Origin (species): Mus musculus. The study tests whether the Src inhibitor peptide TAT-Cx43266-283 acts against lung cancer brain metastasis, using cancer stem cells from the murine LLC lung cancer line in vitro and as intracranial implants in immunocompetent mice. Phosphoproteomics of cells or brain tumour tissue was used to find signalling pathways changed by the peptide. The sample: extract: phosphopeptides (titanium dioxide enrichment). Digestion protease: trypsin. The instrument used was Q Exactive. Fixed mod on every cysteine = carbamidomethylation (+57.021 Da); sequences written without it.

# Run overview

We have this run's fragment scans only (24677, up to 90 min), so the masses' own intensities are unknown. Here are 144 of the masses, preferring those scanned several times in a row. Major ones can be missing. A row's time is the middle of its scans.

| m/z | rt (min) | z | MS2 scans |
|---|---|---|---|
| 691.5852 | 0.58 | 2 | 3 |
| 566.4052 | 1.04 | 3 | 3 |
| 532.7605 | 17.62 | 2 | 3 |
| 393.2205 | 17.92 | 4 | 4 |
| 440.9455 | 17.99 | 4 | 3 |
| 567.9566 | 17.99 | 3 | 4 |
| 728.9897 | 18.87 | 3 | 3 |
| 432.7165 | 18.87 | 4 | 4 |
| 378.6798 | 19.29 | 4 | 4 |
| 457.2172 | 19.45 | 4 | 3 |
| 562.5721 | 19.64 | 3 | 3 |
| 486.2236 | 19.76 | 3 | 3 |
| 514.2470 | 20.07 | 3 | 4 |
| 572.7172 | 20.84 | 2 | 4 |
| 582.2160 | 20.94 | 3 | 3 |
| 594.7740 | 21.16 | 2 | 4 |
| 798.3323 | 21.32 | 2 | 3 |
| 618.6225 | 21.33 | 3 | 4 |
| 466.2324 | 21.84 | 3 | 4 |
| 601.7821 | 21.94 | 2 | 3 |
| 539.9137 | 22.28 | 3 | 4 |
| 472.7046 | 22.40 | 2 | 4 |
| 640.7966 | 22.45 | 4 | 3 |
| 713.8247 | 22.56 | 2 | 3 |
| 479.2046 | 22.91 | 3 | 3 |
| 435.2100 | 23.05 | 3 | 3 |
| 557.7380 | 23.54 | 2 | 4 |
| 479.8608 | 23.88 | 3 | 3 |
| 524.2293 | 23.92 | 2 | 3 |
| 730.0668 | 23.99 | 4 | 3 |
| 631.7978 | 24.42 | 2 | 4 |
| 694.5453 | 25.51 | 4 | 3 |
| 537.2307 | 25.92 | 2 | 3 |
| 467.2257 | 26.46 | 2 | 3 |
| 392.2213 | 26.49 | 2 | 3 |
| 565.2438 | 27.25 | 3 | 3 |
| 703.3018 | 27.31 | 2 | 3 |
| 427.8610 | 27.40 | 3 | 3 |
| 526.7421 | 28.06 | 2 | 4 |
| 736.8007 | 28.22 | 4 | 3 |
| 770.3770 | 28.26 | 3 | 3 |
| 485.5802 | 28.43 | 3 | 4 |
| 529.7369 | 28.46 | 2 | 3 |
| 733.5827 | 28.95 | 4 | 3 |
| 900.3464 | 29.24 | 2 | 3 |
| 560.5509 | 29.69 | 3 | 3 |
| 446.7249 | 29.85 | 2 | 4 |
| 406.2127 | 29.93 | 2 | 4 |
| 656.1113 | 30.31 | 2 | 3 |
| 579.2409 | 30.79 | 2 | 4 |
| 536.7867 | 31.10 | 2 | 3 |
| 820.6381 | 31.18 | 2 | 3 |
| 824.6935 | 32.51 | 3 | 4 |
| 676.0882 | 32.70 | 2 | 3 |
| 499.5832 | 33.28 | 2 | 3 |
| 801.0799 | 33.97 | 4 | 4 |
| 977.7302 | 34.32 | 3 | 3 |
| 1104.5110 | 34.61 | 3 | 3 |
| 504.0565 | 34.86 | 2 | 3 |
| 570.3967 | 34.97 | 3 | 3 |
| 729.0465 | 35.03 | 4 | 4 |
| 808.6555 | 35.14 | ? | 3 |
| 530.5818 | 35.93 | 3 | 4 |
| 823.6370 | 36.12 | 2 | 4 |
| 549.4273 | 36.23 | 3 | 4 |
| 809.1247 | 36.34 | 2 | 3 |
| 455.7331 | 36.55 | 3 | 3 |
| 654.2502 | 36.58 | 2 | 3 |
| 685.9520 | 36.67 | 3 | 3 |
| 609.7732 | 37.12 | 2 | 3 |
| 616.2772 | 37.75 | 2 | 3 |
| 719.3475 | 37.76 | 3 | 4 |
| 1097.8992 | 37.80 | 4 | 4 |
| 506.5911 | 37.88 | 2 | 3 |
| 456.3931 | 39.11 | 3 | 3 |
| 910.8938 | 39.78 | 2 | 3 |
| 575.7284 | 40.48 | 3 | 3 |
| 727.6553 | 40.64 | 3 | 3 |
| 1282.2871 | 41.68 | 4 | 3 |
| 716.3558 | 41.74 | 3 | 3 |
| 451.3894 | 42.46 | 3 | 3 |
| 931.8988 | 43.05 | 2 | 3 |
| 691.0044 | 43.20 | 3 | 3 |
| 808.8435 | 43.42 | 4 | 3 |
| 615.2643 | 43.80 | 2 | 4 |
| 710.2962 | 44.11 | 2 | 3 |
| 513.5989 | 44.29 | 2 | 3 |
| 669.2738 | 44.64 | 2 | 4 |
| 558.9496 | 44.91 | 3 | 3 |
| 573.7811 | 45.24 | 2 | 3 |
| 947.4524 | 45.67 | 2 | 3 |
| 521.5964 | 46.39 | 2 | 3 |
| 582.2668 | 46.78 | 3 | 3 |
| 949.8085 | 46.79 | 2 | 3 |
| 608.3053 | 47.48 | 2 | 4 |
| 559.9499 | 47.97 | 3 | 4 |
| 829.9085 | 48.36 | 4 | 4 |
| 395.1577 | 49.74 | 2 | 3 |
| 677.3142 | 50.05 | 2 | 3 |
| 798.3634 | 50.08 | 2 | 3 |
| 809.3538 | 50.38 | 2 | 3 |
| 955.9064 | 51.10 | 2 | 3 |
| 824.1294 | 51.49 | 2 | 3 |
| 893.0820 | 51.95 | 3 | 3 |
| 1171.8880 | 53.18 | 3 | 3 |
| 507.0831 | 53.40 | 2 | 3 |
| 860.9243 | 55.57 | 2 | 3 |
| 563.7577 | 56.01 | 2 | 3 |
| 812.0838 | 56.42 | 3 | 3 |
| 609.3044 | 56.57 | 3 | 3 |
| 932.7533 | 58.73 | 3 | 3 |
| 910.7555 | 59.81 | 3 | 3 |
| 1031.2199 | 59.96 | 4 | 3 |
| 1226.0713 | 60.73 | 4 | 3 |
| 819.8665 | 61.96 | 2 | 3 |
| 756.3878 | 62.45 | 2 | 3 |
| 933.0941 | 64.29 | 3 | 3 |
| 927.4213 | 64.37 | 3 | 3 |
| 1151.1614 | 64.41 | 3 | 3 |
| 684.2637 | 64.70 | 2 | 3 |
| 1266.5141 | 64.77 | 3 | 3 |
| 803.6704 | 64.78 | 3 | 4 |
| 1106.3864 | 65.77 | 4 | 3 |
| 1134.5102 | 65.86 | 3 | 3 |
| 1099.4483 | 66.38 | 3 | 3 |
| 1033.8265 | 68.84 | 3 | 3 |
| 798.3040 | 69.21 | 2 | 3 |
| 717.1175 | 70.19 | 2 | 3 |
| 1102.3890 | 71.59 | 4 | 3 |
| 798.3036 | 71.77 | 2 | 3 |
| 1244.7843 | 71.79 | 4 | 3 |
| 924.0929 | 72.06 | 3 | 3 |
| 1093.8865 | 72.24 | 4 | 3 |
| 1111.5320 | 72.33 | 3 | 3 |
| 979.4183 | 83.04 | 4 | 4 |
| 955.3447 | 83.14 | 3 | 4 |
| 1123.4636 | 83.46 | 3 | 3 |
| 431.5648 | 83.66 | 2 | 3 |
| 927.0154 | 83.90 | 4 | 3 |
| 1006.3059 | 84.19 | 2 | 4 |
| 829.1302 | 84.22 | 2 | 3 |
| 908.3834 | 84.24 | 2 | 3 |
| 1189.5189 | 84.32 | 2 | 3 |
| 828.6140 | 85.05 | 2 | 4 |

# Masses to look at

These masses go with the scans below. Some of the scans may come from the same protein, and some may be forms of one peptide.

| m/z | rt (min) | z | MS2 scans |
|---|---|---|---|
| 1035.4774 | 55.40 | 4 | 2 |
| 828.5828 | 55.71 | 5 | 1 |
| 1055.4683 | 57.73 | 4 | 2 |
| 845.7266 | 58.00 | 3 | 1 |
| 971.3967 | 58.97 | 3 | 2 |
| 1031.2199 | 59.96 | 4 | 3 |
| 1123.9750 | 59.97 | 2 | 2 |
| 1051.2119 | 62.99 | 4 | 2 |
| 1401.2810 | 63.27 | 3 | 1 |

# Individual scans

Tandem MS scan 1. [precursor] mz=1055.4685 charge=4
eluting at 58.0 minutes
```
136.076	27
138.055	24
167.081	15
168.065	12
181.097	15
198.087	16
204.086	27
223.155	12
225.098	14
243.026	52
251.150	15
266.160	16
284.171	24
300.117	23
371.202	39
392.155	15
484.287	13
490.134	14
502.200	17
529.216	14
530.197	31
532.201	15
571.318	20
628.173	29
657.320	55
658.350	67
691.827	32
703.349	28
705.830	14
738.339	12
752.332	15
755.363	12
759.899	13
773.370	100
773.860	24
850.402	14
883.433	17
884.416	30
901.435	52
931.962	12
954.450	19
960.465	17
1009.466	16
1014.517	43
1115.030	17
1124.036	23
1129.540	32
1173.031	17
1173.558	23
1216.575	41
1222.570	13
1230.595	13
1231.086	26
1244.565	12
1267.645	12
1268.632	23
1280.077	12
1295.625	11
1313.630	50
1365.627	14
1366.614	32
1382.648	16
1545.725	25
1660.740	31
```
Peak annotations: 136.08 (imm. Y) | 198.09 (b2-H3PO4) | 223.16 (int LH-CO) | 225.10 (int SH) | 251.15 (int LH) | 266.16 (y2-H2O) | 284.17 (y2) | 300.12 (int PSD) | 371.20 (y3) | 484.29 (y4) | 490.13 (b4-H2O) | 571.32 (y5) | 628.17 (b5-NH3) | 657.32 (y12++) | 658.35 (y6) | 691.83 (y13-H3PO4++) | 752.33 (b14-NH3++) | 755.36 (y7-H2O) | 773.37 (y7) | 883.43 (y8-H2O) | 884.42 (y8-NH3) | 901.44 (y8) | 1014.52 (y9) | 1129.54 (y10) | 1173.03 (b22-NH3++) | 1216.58 (y11) | 1222.57 (b23-NH3++) | 1244.57 (y23-H3PO4++) | 1280.08 (b24-NH3++) | 1295.63 (y12-H2O) | 1313.63 (y12) | 1365.63 (b13-H2O) | 1366.61 (b13-NH3) | 1382.65 (y13-H3PO4) | 1545.73 (y14-H3PO4) | 1660.74 (y15-H3PO4)
First choice: QS(+79.97)PDHPTLGASVLHITENGPTEVDYS(+79.97)PSDIQDSSLSHK
How sure: strong, 85%

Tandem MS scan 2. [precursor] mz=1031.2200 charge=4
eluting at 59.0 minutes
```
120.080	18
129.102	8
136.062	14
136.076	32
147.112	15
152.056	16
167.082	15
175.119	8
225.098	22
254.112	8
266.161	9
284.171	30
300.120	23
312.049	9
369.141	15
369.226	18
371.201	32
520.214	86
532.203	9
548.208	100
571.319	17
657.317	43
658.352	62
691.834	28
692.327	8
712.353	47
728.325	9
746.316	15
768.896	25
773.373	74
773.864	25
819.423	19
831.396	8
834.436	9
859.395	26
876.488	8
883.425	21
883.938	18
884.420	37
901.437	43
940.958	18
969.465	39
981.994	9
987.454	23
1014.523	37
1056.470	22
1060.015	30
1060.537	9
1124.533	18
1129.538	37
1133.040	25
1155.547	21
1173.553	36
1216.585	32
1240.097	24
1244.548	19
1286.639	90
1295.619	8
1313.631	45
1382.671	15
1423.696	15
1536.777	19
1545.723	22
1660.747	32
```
Relative to scan 1, the neutral mass is about 96.99 Da lighter. The peaks in common include that scan's y6, y7, y8, y9, y10, y11, y12 and y12++.
Peak annotations: 129.10 (y1-H2O) | 136.08 (imm. Y) | 147.11 (y1) | 225.10 (int SH) | 266.16 (y2-H2O) | 284.17 (y2) | 300.12 (int SPD) | 371.20 (y3) | 520.21 (a5) | 548.21 (b5) | 571.32 (y5) | 657.32 (y12++) | 658.35 (y6) | 691.83 (y13-H3PO4++) | 712.35 (b14++) | 746.32 (b7) | 768.90 (b15++) | 773.37 (y7) | 819.42 (b16++) | 831.40 (a8) | 859.40 (b8) | 883.43 (y8-H2O) | 883.94 (b17++) | 884.42 (y8-NH3) | 901.44 (y8) | 940.96 (b18++) | 969.47 (b19++) | 987.45 (b10) | 1014.52 (y9) | 1056.47 (b11-H2O) | 1060.02 (b21-NH3++) | 1124.53 (b22-NH3++) | 1129.54 (y10) | 1133.04 (b22++) | 1155.55 (b12-H2O) | 1173.55 (b12) | 1216.59 (y11) | 1240.10 (b24++) | 1244.55 (y23-H3PO4++) | 1286.64 (b13) | 1295.62 (y12-H2O) | 1313.63 (y12) | 1382.67 (y13-H3PO4) | 1423.70 (b14) | 1536.78 (b15) | 1545.72 (y14-H3PO4) | 1660.75 (y15-H3PO4)
First choice: (-17.03)-QSPDHPTLGASVLHITENGPTEVDYS(+79.97)PSDIQDSSLSHK
How sure: very strong, 99%

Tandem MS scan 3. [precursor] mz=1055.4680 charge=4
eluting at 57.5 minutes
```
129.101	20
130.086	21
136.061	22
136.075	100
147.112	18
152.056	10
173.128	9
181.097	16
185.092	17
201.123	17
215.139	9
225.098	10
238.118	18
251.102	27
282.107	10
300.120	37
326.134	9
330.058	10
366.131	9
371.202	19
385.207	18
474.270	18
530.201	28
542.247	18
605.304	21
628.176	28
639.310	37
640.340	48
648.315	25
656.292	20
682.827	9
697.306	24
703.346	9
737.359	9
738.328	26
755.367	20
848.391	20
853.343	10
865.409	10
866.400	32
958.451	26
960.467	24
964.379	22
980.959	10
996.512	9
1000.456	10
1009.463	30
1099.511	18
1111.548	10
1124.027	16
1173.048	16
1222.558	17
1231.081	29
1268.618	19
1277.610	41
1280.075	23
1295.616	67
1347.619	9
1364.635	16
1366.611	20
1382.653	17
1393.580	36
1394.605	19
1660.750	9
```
Peak annotations: 129.10 (y1-H2O) | 130.09 (y1-NH3) | 136.08 (imm. Y) | 147.11 (y1) | 173.13 (int LS-CO) | 185.09 (int SP) | 201.12 (int LS) | 215.14 (int TL) | 225.10 (int SH) | 251.10 (int YS) | 282.11 (int PSD-H2O) | 300.12 (int PSD) | 366.13 (int DYS) | 371.20 (y3) | 542.25 (int PTEVD) | 628.18 (b5-NH3) | 640.34 (y6-H3PO4) | 648.32 (y12-H3PO4++) | 656.29 (int PSDIQD) | 697.31 (y12++) | 738.33 (y6) | 755.37 (y7-H3PO4) | 853.34 (y7) | 964.38 (y8-NH3) | 980.96 (b18-NH3++) | 996.51 (y9-H3PO4) | 1009.46 (b19-NH3++) | 1111.55 (y10-H3PO4) | 1173.05 (b22-NH3++) | 1222.56 (b23-NH3++) | 1231.08 (b23++) | 1280.08 (b24-NH3++) | 1295.62 (y12-H3PO4) | 1364.64 (b26-H3PO4++) | 1366.61 (b13-NH3) | 1382.65 (y13-H3PO4) | 1393.58 (y12) | 1660.75 (y15-H3PO4)
First choice: QS(+79.97)PDHPTLGASVLHITENGPTEVDYSPSDIQDSS(+79.97)LSHK
How sure: very weak, 35%
Could also be: QS(+79.97)PDHPTLGASVLHITENGPTEVDYSPSDIQDS(+79.97)SLSHK - very weak, 15%

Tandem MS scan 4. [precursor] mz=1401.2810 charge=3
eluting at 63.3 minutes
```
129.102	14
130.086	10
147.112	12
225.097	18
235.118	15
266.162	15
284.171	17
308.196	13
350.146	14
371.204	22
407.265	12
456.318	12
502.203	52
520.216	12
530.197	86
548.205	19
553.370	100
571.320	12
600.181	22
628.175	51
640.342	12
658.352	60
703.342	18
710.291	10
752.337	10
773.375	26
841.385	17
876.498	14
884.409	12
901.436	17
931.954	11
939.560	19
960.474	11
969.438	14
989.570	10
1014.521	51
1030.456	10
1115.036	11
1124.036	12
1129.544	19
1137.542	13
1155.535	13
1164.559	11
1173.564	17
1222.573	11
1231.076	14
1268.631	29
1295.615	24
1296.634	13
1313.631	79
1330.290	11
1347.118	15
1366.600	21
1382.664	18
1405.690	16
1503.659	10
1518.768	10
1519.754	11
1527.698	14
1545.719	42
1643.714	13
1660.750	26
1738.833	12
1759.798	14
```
Against scan 2, the neutral mass is about 79.97 Da heavier. Recurring here: that scan's y3, y5, y6, y7, y8, y9, y10 and y12. Shifted by that mass, divided by the ion's charge: that scan's b5 to 628.18, b13 to 1366.60, b14 to 1503.66, b14++ to 752.34.
Peak annotations: 129.10 (y1-H2O) | 130.09 (y1-NH3) | 147.11 (y1) | 225.10 (int SH) | 235.12 (int HP) | 266.16 (y2-H2O) | 284.17 (y2) | 350.15 (int PDH) | 371.20 (y3) | 530.20 (b5-H3PO4) | 571.32 (y5) | 600.18 (a5) | 628.18 (b5) | 640.34 (y6-H2O) | 658.35 (y6) | 703.34 (b14-H3PO4++) | 752.34 (b14++) | 773.38 (y7) | 841.39 (b8-H3PO4) | 884.41 (y8-NH3) | 901.44 (y8) | 931.95 (b18-H3PO4++) | 960.47 (b19-H3PO4++) | 969.44 (b10-H3PO4) | 1014.52 (y9) | 1124.04 (b22-H3PO4++) | 1129.54 (y10) | 1155.54 (b12-H3PO4) | 1173.56 (b23-H3PO4++) | 1231.08 (b24-H3PO4++) | 1268.63 (b13-H3PO4) | 1295.62 (y12-H2O) | 1313.63 (y12) | 1366.60 (b13) | 1382.66 (y13-H3PO4) | 1405.69 (b14-H3PO4) | 1503.66 (b14) | 1518.77 (b15-H3PO4) | 1545.72 (y14-H3PO4) | 1660.75 (y15-H3PO4) | 1738.83 (y33-H3PO4++) | 1759.80 (y16-H3PO4)
First choice: (-17.03)-QS(+79.97)PDHPTLGASVLHITENGPTEVDYS(+79.97)PSDIQDSSLSHK
How sure: very strong, 98%

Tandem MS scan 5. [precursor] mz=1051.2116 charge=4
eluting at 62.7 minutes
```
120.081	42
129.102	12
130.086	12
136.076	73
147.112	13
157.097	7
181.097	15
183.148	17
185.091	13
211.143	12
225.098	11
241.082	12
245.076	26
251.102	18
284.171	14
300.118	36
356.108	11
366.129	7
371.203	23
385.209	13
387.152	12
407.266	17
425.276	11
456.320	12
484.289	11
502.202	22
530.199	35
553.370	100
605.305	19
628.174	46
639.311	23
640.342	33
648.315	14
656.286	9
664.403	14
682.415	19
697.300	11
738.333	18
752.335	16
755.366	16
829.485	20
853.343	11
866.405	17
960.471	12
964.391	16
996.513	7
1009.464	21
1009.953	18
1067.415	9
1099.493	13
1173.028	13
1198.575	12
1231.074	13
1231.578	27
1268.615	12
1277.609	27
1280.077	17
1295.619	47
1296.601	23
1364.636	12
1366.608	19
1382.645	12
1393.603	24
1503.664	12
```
Peak annotations: 129.10 (y1-H2O) | 130.09 (y1-NH3) | 136.08 (imm. Y) | 147.11 (y1) | 157.10 (int SP-CO) | 185.09 (int SP) | 225.10 (int SH) | 251.10 (int YS) | 284.17 (y2) | 300.12 (int PSD) | 366.13 (int DYS) | 371.20 (y3) | 387.15 (int SPSD) | 484.29 (y4) | 530.20 (b5-H3PO4) | 628.17 (b5) | 640.34 (y6-H3PO4) | 648.32 (y12-H3PO4++) | 656.29 (int PSDIQD) | 697.30 (y12++) | 752.34 (b14++) | 755.37 (y7-H3PO4) | 853.34 (y7) | 960.47 (b19-H3PO4++) | 964.39 (y8-NH3) | 996.51 (y9-H3PO4) | 1009.46 (b19++) | 1067.42 (b10) | 1099.49 (b21-H2O++) | 1173.03 (b22++) | 1198.58 (y11-H3PO4) | 1231.07 (b24-H3PO4++) | 1231.58 (b24-H3PO4++ M+1) | 1268.62 (b13-H3PO4) | 1280.08 (b24++) | 1295.62 (y12-H3PO4) | 1366.61 (b13) | 1382.65 (y13-H3PO4) | 1393.60 (y12) | 1503.66 (b14)
First choice: (-17.03)-QS(+79.97)PDHPTLGASVLHITENGPTEVDYSPSDIQDSS(+79.97)LSHK
How sure: weak, 50%
Could also be: (-17.03)-QS(+79.97)PDHPTLGASVLHITENGPTEVDYSPSDIQDS(+79.97)SLSHK - weak, 40%

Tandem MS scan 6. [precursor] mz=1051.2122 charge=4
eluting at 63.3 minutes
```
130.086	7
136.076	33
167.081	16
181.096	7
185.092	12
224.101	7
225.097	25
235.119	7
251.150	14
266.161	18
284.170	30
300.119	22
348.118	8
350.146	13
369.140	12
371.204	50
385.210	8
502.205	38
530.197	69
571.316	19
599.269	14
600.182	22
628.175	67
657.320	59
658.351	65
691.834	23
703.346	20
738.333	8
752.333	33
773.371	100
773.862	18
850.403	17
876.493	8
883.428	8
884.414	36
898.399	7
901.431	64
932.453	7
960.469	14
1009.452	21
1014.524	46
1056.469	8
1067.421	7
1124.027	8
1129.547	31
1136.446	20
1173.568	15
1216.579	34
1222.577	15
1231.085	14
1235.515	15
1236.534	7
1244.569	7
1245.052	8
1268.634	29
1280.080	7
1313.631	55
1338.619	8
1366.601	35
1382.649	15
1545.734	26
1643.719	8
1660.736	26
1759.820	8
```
Same neutral mass as scan 4, in a different charge state and at about the same time. Recurring here: that scan's y3, y5, y6, y7, y8, y9, y10 and y12.
Peak annotations: 130.09 (y1-NH3) | 136.08 (imm. Y) | 167.08 (int PS-H2O) | 185.09 (int PS) | 225.10 (int SH) | 235.12 (int HP) | 251.15 (int LH) | 266.16 (y2-H2O) | 284.17 (y2) | 300.12 (int PSD) | 350.15 (int PDH) | 371.20 (y3) | 530.20 (b5-H3PO4) | 571.32 (y5) | 600.18 (a5) | 628.18 (b5) | 657.32 (y12++) | 658.35 (y6) | 691.83 (y13-H3PO4++) | 703.35 (b14-H3PO4++) | 752.33 (b14++) | 773.37 (y7) | 850.40 (b16-H2O++) | 883.43 (y8-H2O) | 884.41 (y8-NH3) | 898.40 (b9-H3PO4) | 901.43 (y8) | 960.47 (b19-H3PO4++) | 1009.45 (b19++) | 1014.52 (y9) | 1056.47 (b11-H3PO4) | 1067.42 (b10) | 1124.03 (b22-H3PO4++) | 1129.55 (y10) | 1136.45 (b11-H2O) | 1173.57 (b23-H3PO4++) | 1216.58 (y11) | 1231.09 (b24-H3PO4++) | 1235.52 (b12-H2O) | 1244.57 (y23-H3PO4++) | 1268.63 (b13-H3PO4) | 1280.08 (b24++) | 1313.63 (y12) | 1366.60 (b13) | 1382.65 (y13-H3PO4) | 1545.73 (y14-H3PO4) | 1660.74 (y15-H3PO4) | 1759.82 (y16-H3PO4)
First choice: (-17.03)-QS(+79.97)PDHPTLGASVLHITENGPTEVDYS(+79.97)PSDIQDSSLSHK
How sure: very strong, 99%

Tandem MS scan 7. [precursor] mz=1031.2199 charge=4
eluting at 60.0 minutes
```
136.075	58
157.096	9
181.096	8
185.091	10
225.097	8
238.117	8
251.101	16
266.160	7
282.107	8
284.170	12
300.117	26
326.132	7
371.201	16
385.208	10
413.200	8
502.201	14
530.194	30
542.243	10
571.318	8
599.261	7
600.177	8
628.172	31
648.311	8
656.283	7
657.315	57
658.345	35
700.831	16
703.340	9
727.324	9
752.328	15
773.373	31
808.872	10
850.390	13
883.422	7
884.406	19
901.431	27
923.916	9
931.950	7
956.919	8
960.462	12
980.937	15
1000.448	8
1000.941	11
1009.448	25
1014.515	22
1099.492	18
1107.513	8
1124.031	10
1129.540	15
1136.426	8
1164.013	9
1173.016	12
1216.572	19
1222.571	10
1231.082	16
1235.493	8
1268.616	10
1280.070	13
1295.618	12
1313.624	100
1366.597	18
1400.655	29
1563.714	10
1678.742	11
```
The same precursor as scan 2. A modification may sit on another residue here, which would move the fragments between the two sites. Recurring here: scan 2's y6, y7, y8, y9, y10, y11, y12 and y12++.
Peak annotations: 136.08 (imm. Y) | 157.10 (int SP-CO) | 185.09 (int SP) | 225.10 (int SH) | 251.10 (int YS) | 266.16 (y2-H2O) | 282.11 (int PSD-H2O) | 284.17 (y2) | 300.12 (int PSD) | 371.20 (y3) | 413.20 (int PSDI) | 530.19 (b5-H3PO4) | 542.24 (int PTEVD) | 571.32 (y5) | 600.18 (a5) | 628.17 (b5) | 648.31 (y12-H2O++) | 656.28 (int PSDIQD) | 657.32 (y12++) | 658.35 (y6) | 700.83 (y13++) | 703.34 (b14-H3PO4++) | 752.33 (b14++) | 773.37 (y7) | 808.87 (b15++) | 850.39 (b16-H2O++) | 883.42 (y8-H2O) | 884.41 (y8-NH3) | 901.43 (y8) | 923.92 (b17++) | 931.95 (b18-H3PO4++) | 960.46 (b19-H3PO4++) | 980.94 (b18++) | 1000.45 (b19-H2O++) | 1000.94 (b19-NH3++) | 1009.45 (b19++) | 1014.52 (y9) | 1099.49 (b21-H2O++) | 1124.03 (b22-H3PO4++) | 1129.54 (y10) | 1136.43 (b11-H2O) | 1164.01 (b22-H2O++) | 1173.02 (b22++) | 1216.57 (y11) | 1231.08 (b24-H3PO4++) | 1235.49 (b12-H2O) | 1268.62 (b13-H3PO4) | 1280.07 (b24++) | 1295.62 (y12-H2O) | 1313.62 (y12) | 1366.60 (b13) | 1400.66 (y13) | 1563.71 (y14) | 1678.74 (y15)
First choice: (-17.03)-QS(+79.97)PDHPTLGASVLHITENGPTEVDYSPSDIQDSSLSHK
How sure: very strong, 98%

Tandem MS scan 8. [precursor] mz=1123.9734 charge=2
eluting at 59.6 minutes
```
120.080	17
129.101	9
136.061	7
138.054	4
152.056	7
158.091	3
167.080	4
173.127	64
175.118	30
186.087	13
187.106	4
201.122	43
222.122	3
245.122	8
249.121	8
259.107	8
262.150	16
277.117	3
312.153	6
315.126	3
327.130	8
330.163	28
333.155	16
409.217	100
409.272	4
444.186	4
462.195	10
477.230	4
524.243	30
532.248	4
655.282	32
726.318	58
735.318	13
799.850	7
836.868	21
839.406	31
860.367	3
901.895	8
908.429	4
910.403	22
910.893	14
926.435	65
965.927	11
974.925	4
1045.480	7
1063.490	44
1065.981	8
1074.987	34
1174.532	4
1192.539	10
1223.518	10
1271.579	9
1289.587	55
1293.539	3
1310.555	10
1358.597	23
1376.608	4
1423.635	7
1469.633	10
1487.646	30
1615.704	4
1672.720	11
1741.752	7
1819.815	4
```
Peak annotations: 120.08 (imm. F) | 158.09 (y1-NH3) | 173.13 (a2) | 175.12 (y1) | 186.09 (int GQ) | 201.12 (b2) | 245.12 (y2-NH3) | 249.12 (int EF-CO) | 259.11 (int EF-H2O) | 262.15 (y2) | 277.12 (int EF) | 312.15 (b3-H2O) | 315.13 (int GQE) | 330.16 (b3) | 333.16 (int FGQ) | 409.22 (y3) | 462.20 (int EFGQ) | 477.23 (b4) | 524.24 (y4) | 532.25 (y9++) | 655.28 (y5) | 726.32 (y6) | 836.87 (y15-H3PO4++) | 839.41 (y7) | 860.37 (b8-H3PO4) | 908.43 (y8-H2O) | 910.40 (y16-H3PO4++) | 926.44 (y8) | 974.93 (y17-H3PO4++) | 1045.48 (y9-H2O) | 1063.49 (y9) | 1074.99 (prec-H3PO4++) | 1174.53 (y10-H2O) | 1192.54 (y10) | 1223.52 (b11-H3PO4) | 1271.58 (y11-H2O) | 1289.59 (y11) | 1310.56 (b12-H3PO4) | 1358.60 (y12-H3PO4) | 1423.64 (b13-H3PO4) | 1487.65 (y13-H3PO4) | 1615.70 (y14-H3PO4) | 1672.72 (y15-H3PO4) | 1819.82 (y16-H3PO4)
First choice: SIEFGQES(+79.97)PEHSLAMDFSR
How sure: very strong, 99%

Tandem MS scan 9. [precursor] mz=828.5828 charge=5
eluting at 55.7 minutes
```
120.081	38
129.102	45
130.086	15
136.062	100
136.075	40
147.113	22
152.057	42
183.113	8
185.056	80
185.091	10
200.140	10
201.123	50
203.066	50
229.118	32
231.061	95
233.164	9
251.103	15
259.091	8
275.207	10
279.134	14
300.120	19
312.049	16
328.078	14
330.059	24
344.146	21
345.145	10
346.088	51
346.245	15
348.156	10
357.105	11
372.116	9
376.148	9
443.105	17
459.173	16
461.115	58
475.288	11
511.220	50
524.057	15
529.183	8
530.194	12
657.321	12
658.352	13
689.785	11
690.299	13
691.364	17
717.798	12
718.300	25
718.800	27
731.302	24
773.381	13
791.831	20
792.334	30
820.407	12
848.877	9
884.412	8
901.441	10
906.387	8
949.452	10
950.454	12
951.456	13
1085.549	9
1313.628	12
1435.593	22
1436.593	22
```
Peak annotations: 129.10 (y1-H2O) | 130.09 (y1-NH3) | 136.08 (imm. Y) | 147.11 (y1) | 657.32 (y12++) | 658.35 (y6) | 773.38 (y7) | 884.41 (y8-NH3) | 901.44 (y8) | 1313.63 (y12)
First choice: QS(+79.97)PDHPTLGASVLHITENGPTEVDYSPSDIQDSSLSHK
How sure: very weak, 25%
Could also be: QSPDHPTLGASVLHITENGPTEVDY(+79.97)SPSDIQDSSLSHK - very weak, 20%; QSPDHPT(+79.97)LGASVLHITENGPTEVDYSPSDIQDSSLSHK - very weak, 5%

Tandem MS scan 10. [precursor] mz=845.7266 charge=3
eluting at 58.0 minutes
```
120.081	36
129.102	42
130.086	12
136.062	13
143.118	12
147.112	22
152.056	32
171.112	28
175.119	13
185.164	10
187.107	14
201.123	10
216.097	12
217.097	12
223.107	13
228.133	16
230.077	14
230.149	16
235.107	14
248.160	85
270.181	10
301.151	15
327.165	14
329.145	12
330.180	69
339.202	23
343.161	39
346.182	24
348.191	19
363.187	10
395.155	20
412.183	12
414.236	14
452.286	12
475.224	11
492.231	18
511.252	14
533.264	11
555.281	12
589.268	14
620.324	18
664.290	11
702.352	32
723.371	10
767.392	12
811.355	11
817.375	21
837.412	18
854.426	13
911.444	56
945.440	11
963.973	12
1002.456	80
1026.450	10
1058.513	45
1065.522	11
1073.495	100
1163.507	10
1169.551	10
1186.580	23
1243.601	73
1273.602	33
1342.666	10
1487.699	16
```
Peak annotations: 120.08 (imm. F) | 129.10 (y1-H2O) | 130.09 (y1-NH3) | 143.12 (a2) | 147.11 (y1) | 171.11 (b2) | 187.11 (int VS) | 216.10 (int SQ) | 228.13 (b3) | 230.08 (int GGD) | 230.15 (y2-H2O) | 248.16 (y2) | 327.17 (int PTQ) | 329.15 (int GGDV) | 343.16 (b4) | 363.19 (y3) | 492.23 (y4) | 511.25 (b6-H3PO4) | 620.32 (y5) | 767.39 (y6) | 837.41 (b9-H3PO4) | 854.43 (y7) | 911.44 (y8) | 963.97 (y17++) | 1058.51 (y9) | 1065.52 (b11-H3PO4) | 1169.55 (y10-NH3) | 1186.58 (y10) | 1273.60 (y11) | 1487.70 (y13)
First choice: LGGDVS(+79.97)PTQIDVSQFGSFKEDTK
How sure: very strong, 99%
Probable second peptide in the scan: FSLVGIAGQDLNEGNR (2+, m/z 845.43): 175.12 (y1) | 235.11 (b2) | 346.18 (y3) | 348.19 (b3) | 475.22 (y4) | 589.27 (y5) | 702.35 (y6) | 817.38 (y7) | 945.44 (y8) | 1002.46 (y9) | 1073.50 (y10) | 1243.60 (y12) | 1342.67 (y13)

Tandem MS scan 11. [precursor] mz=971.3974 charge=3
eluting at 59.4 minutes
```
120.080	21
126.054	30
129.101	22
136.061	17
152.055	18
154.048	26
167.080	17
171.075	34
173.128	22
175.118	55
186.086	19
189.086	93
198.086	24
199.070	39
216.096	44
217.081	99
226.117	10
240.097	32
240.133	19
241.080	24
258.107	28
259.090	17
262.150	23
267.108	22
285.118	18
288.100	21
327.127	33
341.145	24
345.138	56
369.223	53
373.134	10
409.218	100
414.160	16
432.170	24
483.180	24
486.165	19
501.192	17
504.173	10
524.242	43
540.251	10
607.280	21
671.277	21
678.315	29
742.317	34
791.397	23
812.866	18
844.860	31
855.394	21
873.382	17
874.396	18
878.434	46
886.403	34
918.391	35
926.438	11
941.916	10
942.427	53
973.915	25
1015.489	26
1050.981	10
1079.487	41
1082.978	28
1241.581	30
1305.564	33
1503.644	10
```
Relative to scan 8, the neutral mass is about 665.24 Da heavier. Shared peaks include scan 8's y1, y2, y3 and y4.
Peak annotations: 120.08 (imm. F) | 175.12 (y1) | 186.09 (int GQ) | 189.09 (a2) | 198.09 (int QS-H2O) | 199.07 (b2-H2O) | 216.10 (int QS) | 217.08 (b2) | 240.10 (int EQ-H2O) | 258.11 (int EQ) | 262.15 (y2) | 267.11 (int EH) | 327.13 (b3-H2O) | 345.14 (b3) | 409.22 (y3) | 414.16 (b4-H2O) | 432.17 (b4) | 501.19 (b5-H2O) | 524.24 (y4) | 540.25 (y9++) | 607.28 (y5-CH4SO) | 671.28 (y5) | 678.32 (y6-CH4SO) | 742.32 (y6) | 791.40 (y7-CH4SO) | 844.86 (y15-H3PO4++) | 855.39 (y7) | 878.43 (y8-CH4SO) | 918.39 (y16-H3PO4++) | 942.43 (y8) | 1015.49 (y9-CH4SO) | 1079.49 (y9) | 1082.98 (y19-H3PO4++) | 1241.58 (y11-CH4SO) | 1305.56 (y11) | 1503.64 (y13-H3PO4)
First choice: SEQSSMSIEFGQES(+79.97)PEHSLAM(+15.99)DFSR
How sure: very strong, 99%

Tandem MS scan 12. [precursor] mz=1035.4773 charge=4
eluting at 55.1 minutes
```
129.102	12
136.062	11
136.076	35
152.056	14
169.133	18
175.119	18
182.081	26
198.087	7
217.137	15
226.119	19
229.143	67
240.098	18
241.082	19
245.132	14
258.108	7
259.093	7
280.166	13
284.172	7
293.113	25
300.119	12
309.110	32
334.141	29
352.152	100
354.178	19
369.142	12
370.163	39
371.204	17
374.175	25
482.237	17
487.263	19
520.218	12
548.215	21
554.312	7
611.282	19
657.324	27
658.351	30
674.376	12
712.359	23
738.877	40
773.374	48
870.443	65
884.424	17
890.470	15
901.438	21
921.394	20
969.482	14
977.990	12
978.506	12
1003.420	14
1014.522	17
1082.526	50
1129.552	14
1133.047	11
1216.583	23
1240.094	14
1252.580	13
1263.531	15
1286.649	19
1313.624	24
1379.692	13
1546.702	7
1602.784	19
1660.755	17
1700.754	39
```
Compared with scan 1, this peptide measures about 79.96 Da lighter. Shared peaks include that scan's y6, y7, y8, y9, y10, y11, y12 and y12++.
Peak annotations: 129.10 (y1-H2O) | 136.08 (imm. Y) | 198.09 (b2-H2O) | 284.17 (y2) | 300.12 (int SPD) | 354.18 (y3-NH3) | 371.20 (y3) | 548.22 (b5-NH3) | 657.32 (y12++) | 658.35 (y6) | 712.36 (b14-NH3++) | 773.37 (y7) | 901.44 (y8) | 969.48 (b19-NH3++) | 977.99 (b19++) | 1014.52 (y9) | 1129.55 (y10) | 1133.05 (b22-NH3++) | 1216.58 (y11) | 1240.09 (b24-NH3++) | 1286.65 (b13-NH3) | 1313.62 (y12) | 1660.76 (y15-H3PO4)
First choice: QSPDHPTLGASVLHITENGPTEVDYS(+79.97)PSDIQDSSLSHK
How sure: moderate, 70%
Could also be: QSPDHPTLGASVLHITENGPT(+79.97)EVDYSPSDIQDSSLSHK - very weak, 5%

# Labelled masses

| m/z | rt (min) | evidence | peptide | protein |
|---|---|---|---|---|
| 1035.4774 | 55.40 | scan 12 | QSPDHPTLGASVLHITENGPTEVDYS(+79.97)PSDIQDSSLSHK (uncertain) | Map1b, if the peptide is right |
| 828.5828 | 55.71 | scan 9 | QS(+79.97)PDHPTLGASVLHITENGPTEVDYSPSDIQDSSLSHK (only a guess) | Map1b, if the peptide is right |
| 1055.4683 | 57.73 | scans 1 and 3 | QS(+79.97)PDHPTLGASVLHITENGPTEVDYS(+79.97)PSDIQDSSLSHK | Map1b |
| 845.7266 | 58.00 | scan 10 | LGGDVS(+79.97)PTQIDVSQFGSFKEDTK | Map1b |
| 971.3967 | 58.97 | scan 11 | SEQSSMSIEFGQES(+79.97)PEHSLAM(+15.99)DFSR | Map1b |
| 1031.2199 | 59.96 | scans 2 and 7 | (-17.03)-QSPDHPTLGASVLHITENGPTEVDYS(+79.97)PSDIQDSSLSHK | Map1b |
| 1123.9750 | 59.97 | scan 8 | SIEFGQES(+79.97)PEHSLAMDFSR | Map1b |
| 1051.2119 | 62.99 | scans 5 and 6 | (-17.03)-QS(+79.97)PDHPTLGASVLHITENGPTEVDYS(+79.97)PSDIQDSSLSHK | Map1b |
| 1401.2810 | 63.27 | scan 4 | (-17.03)-QS(+79.97)PDHPTLGASVLHITENGPTEVDYS(+79.97)PSDIQDSSLSHK | Map1b |

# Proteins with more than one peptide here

- Scans 1, 2, 4, 5, 6, 7, 8, 10 and 11: 4 peptides of Microtubule-associated protein 1B (Map1b, P14873). These scans cover residues 1492-1514 and 1636-1698 of its 2464 residues. Scans 3, 9 and 12 may belong here too.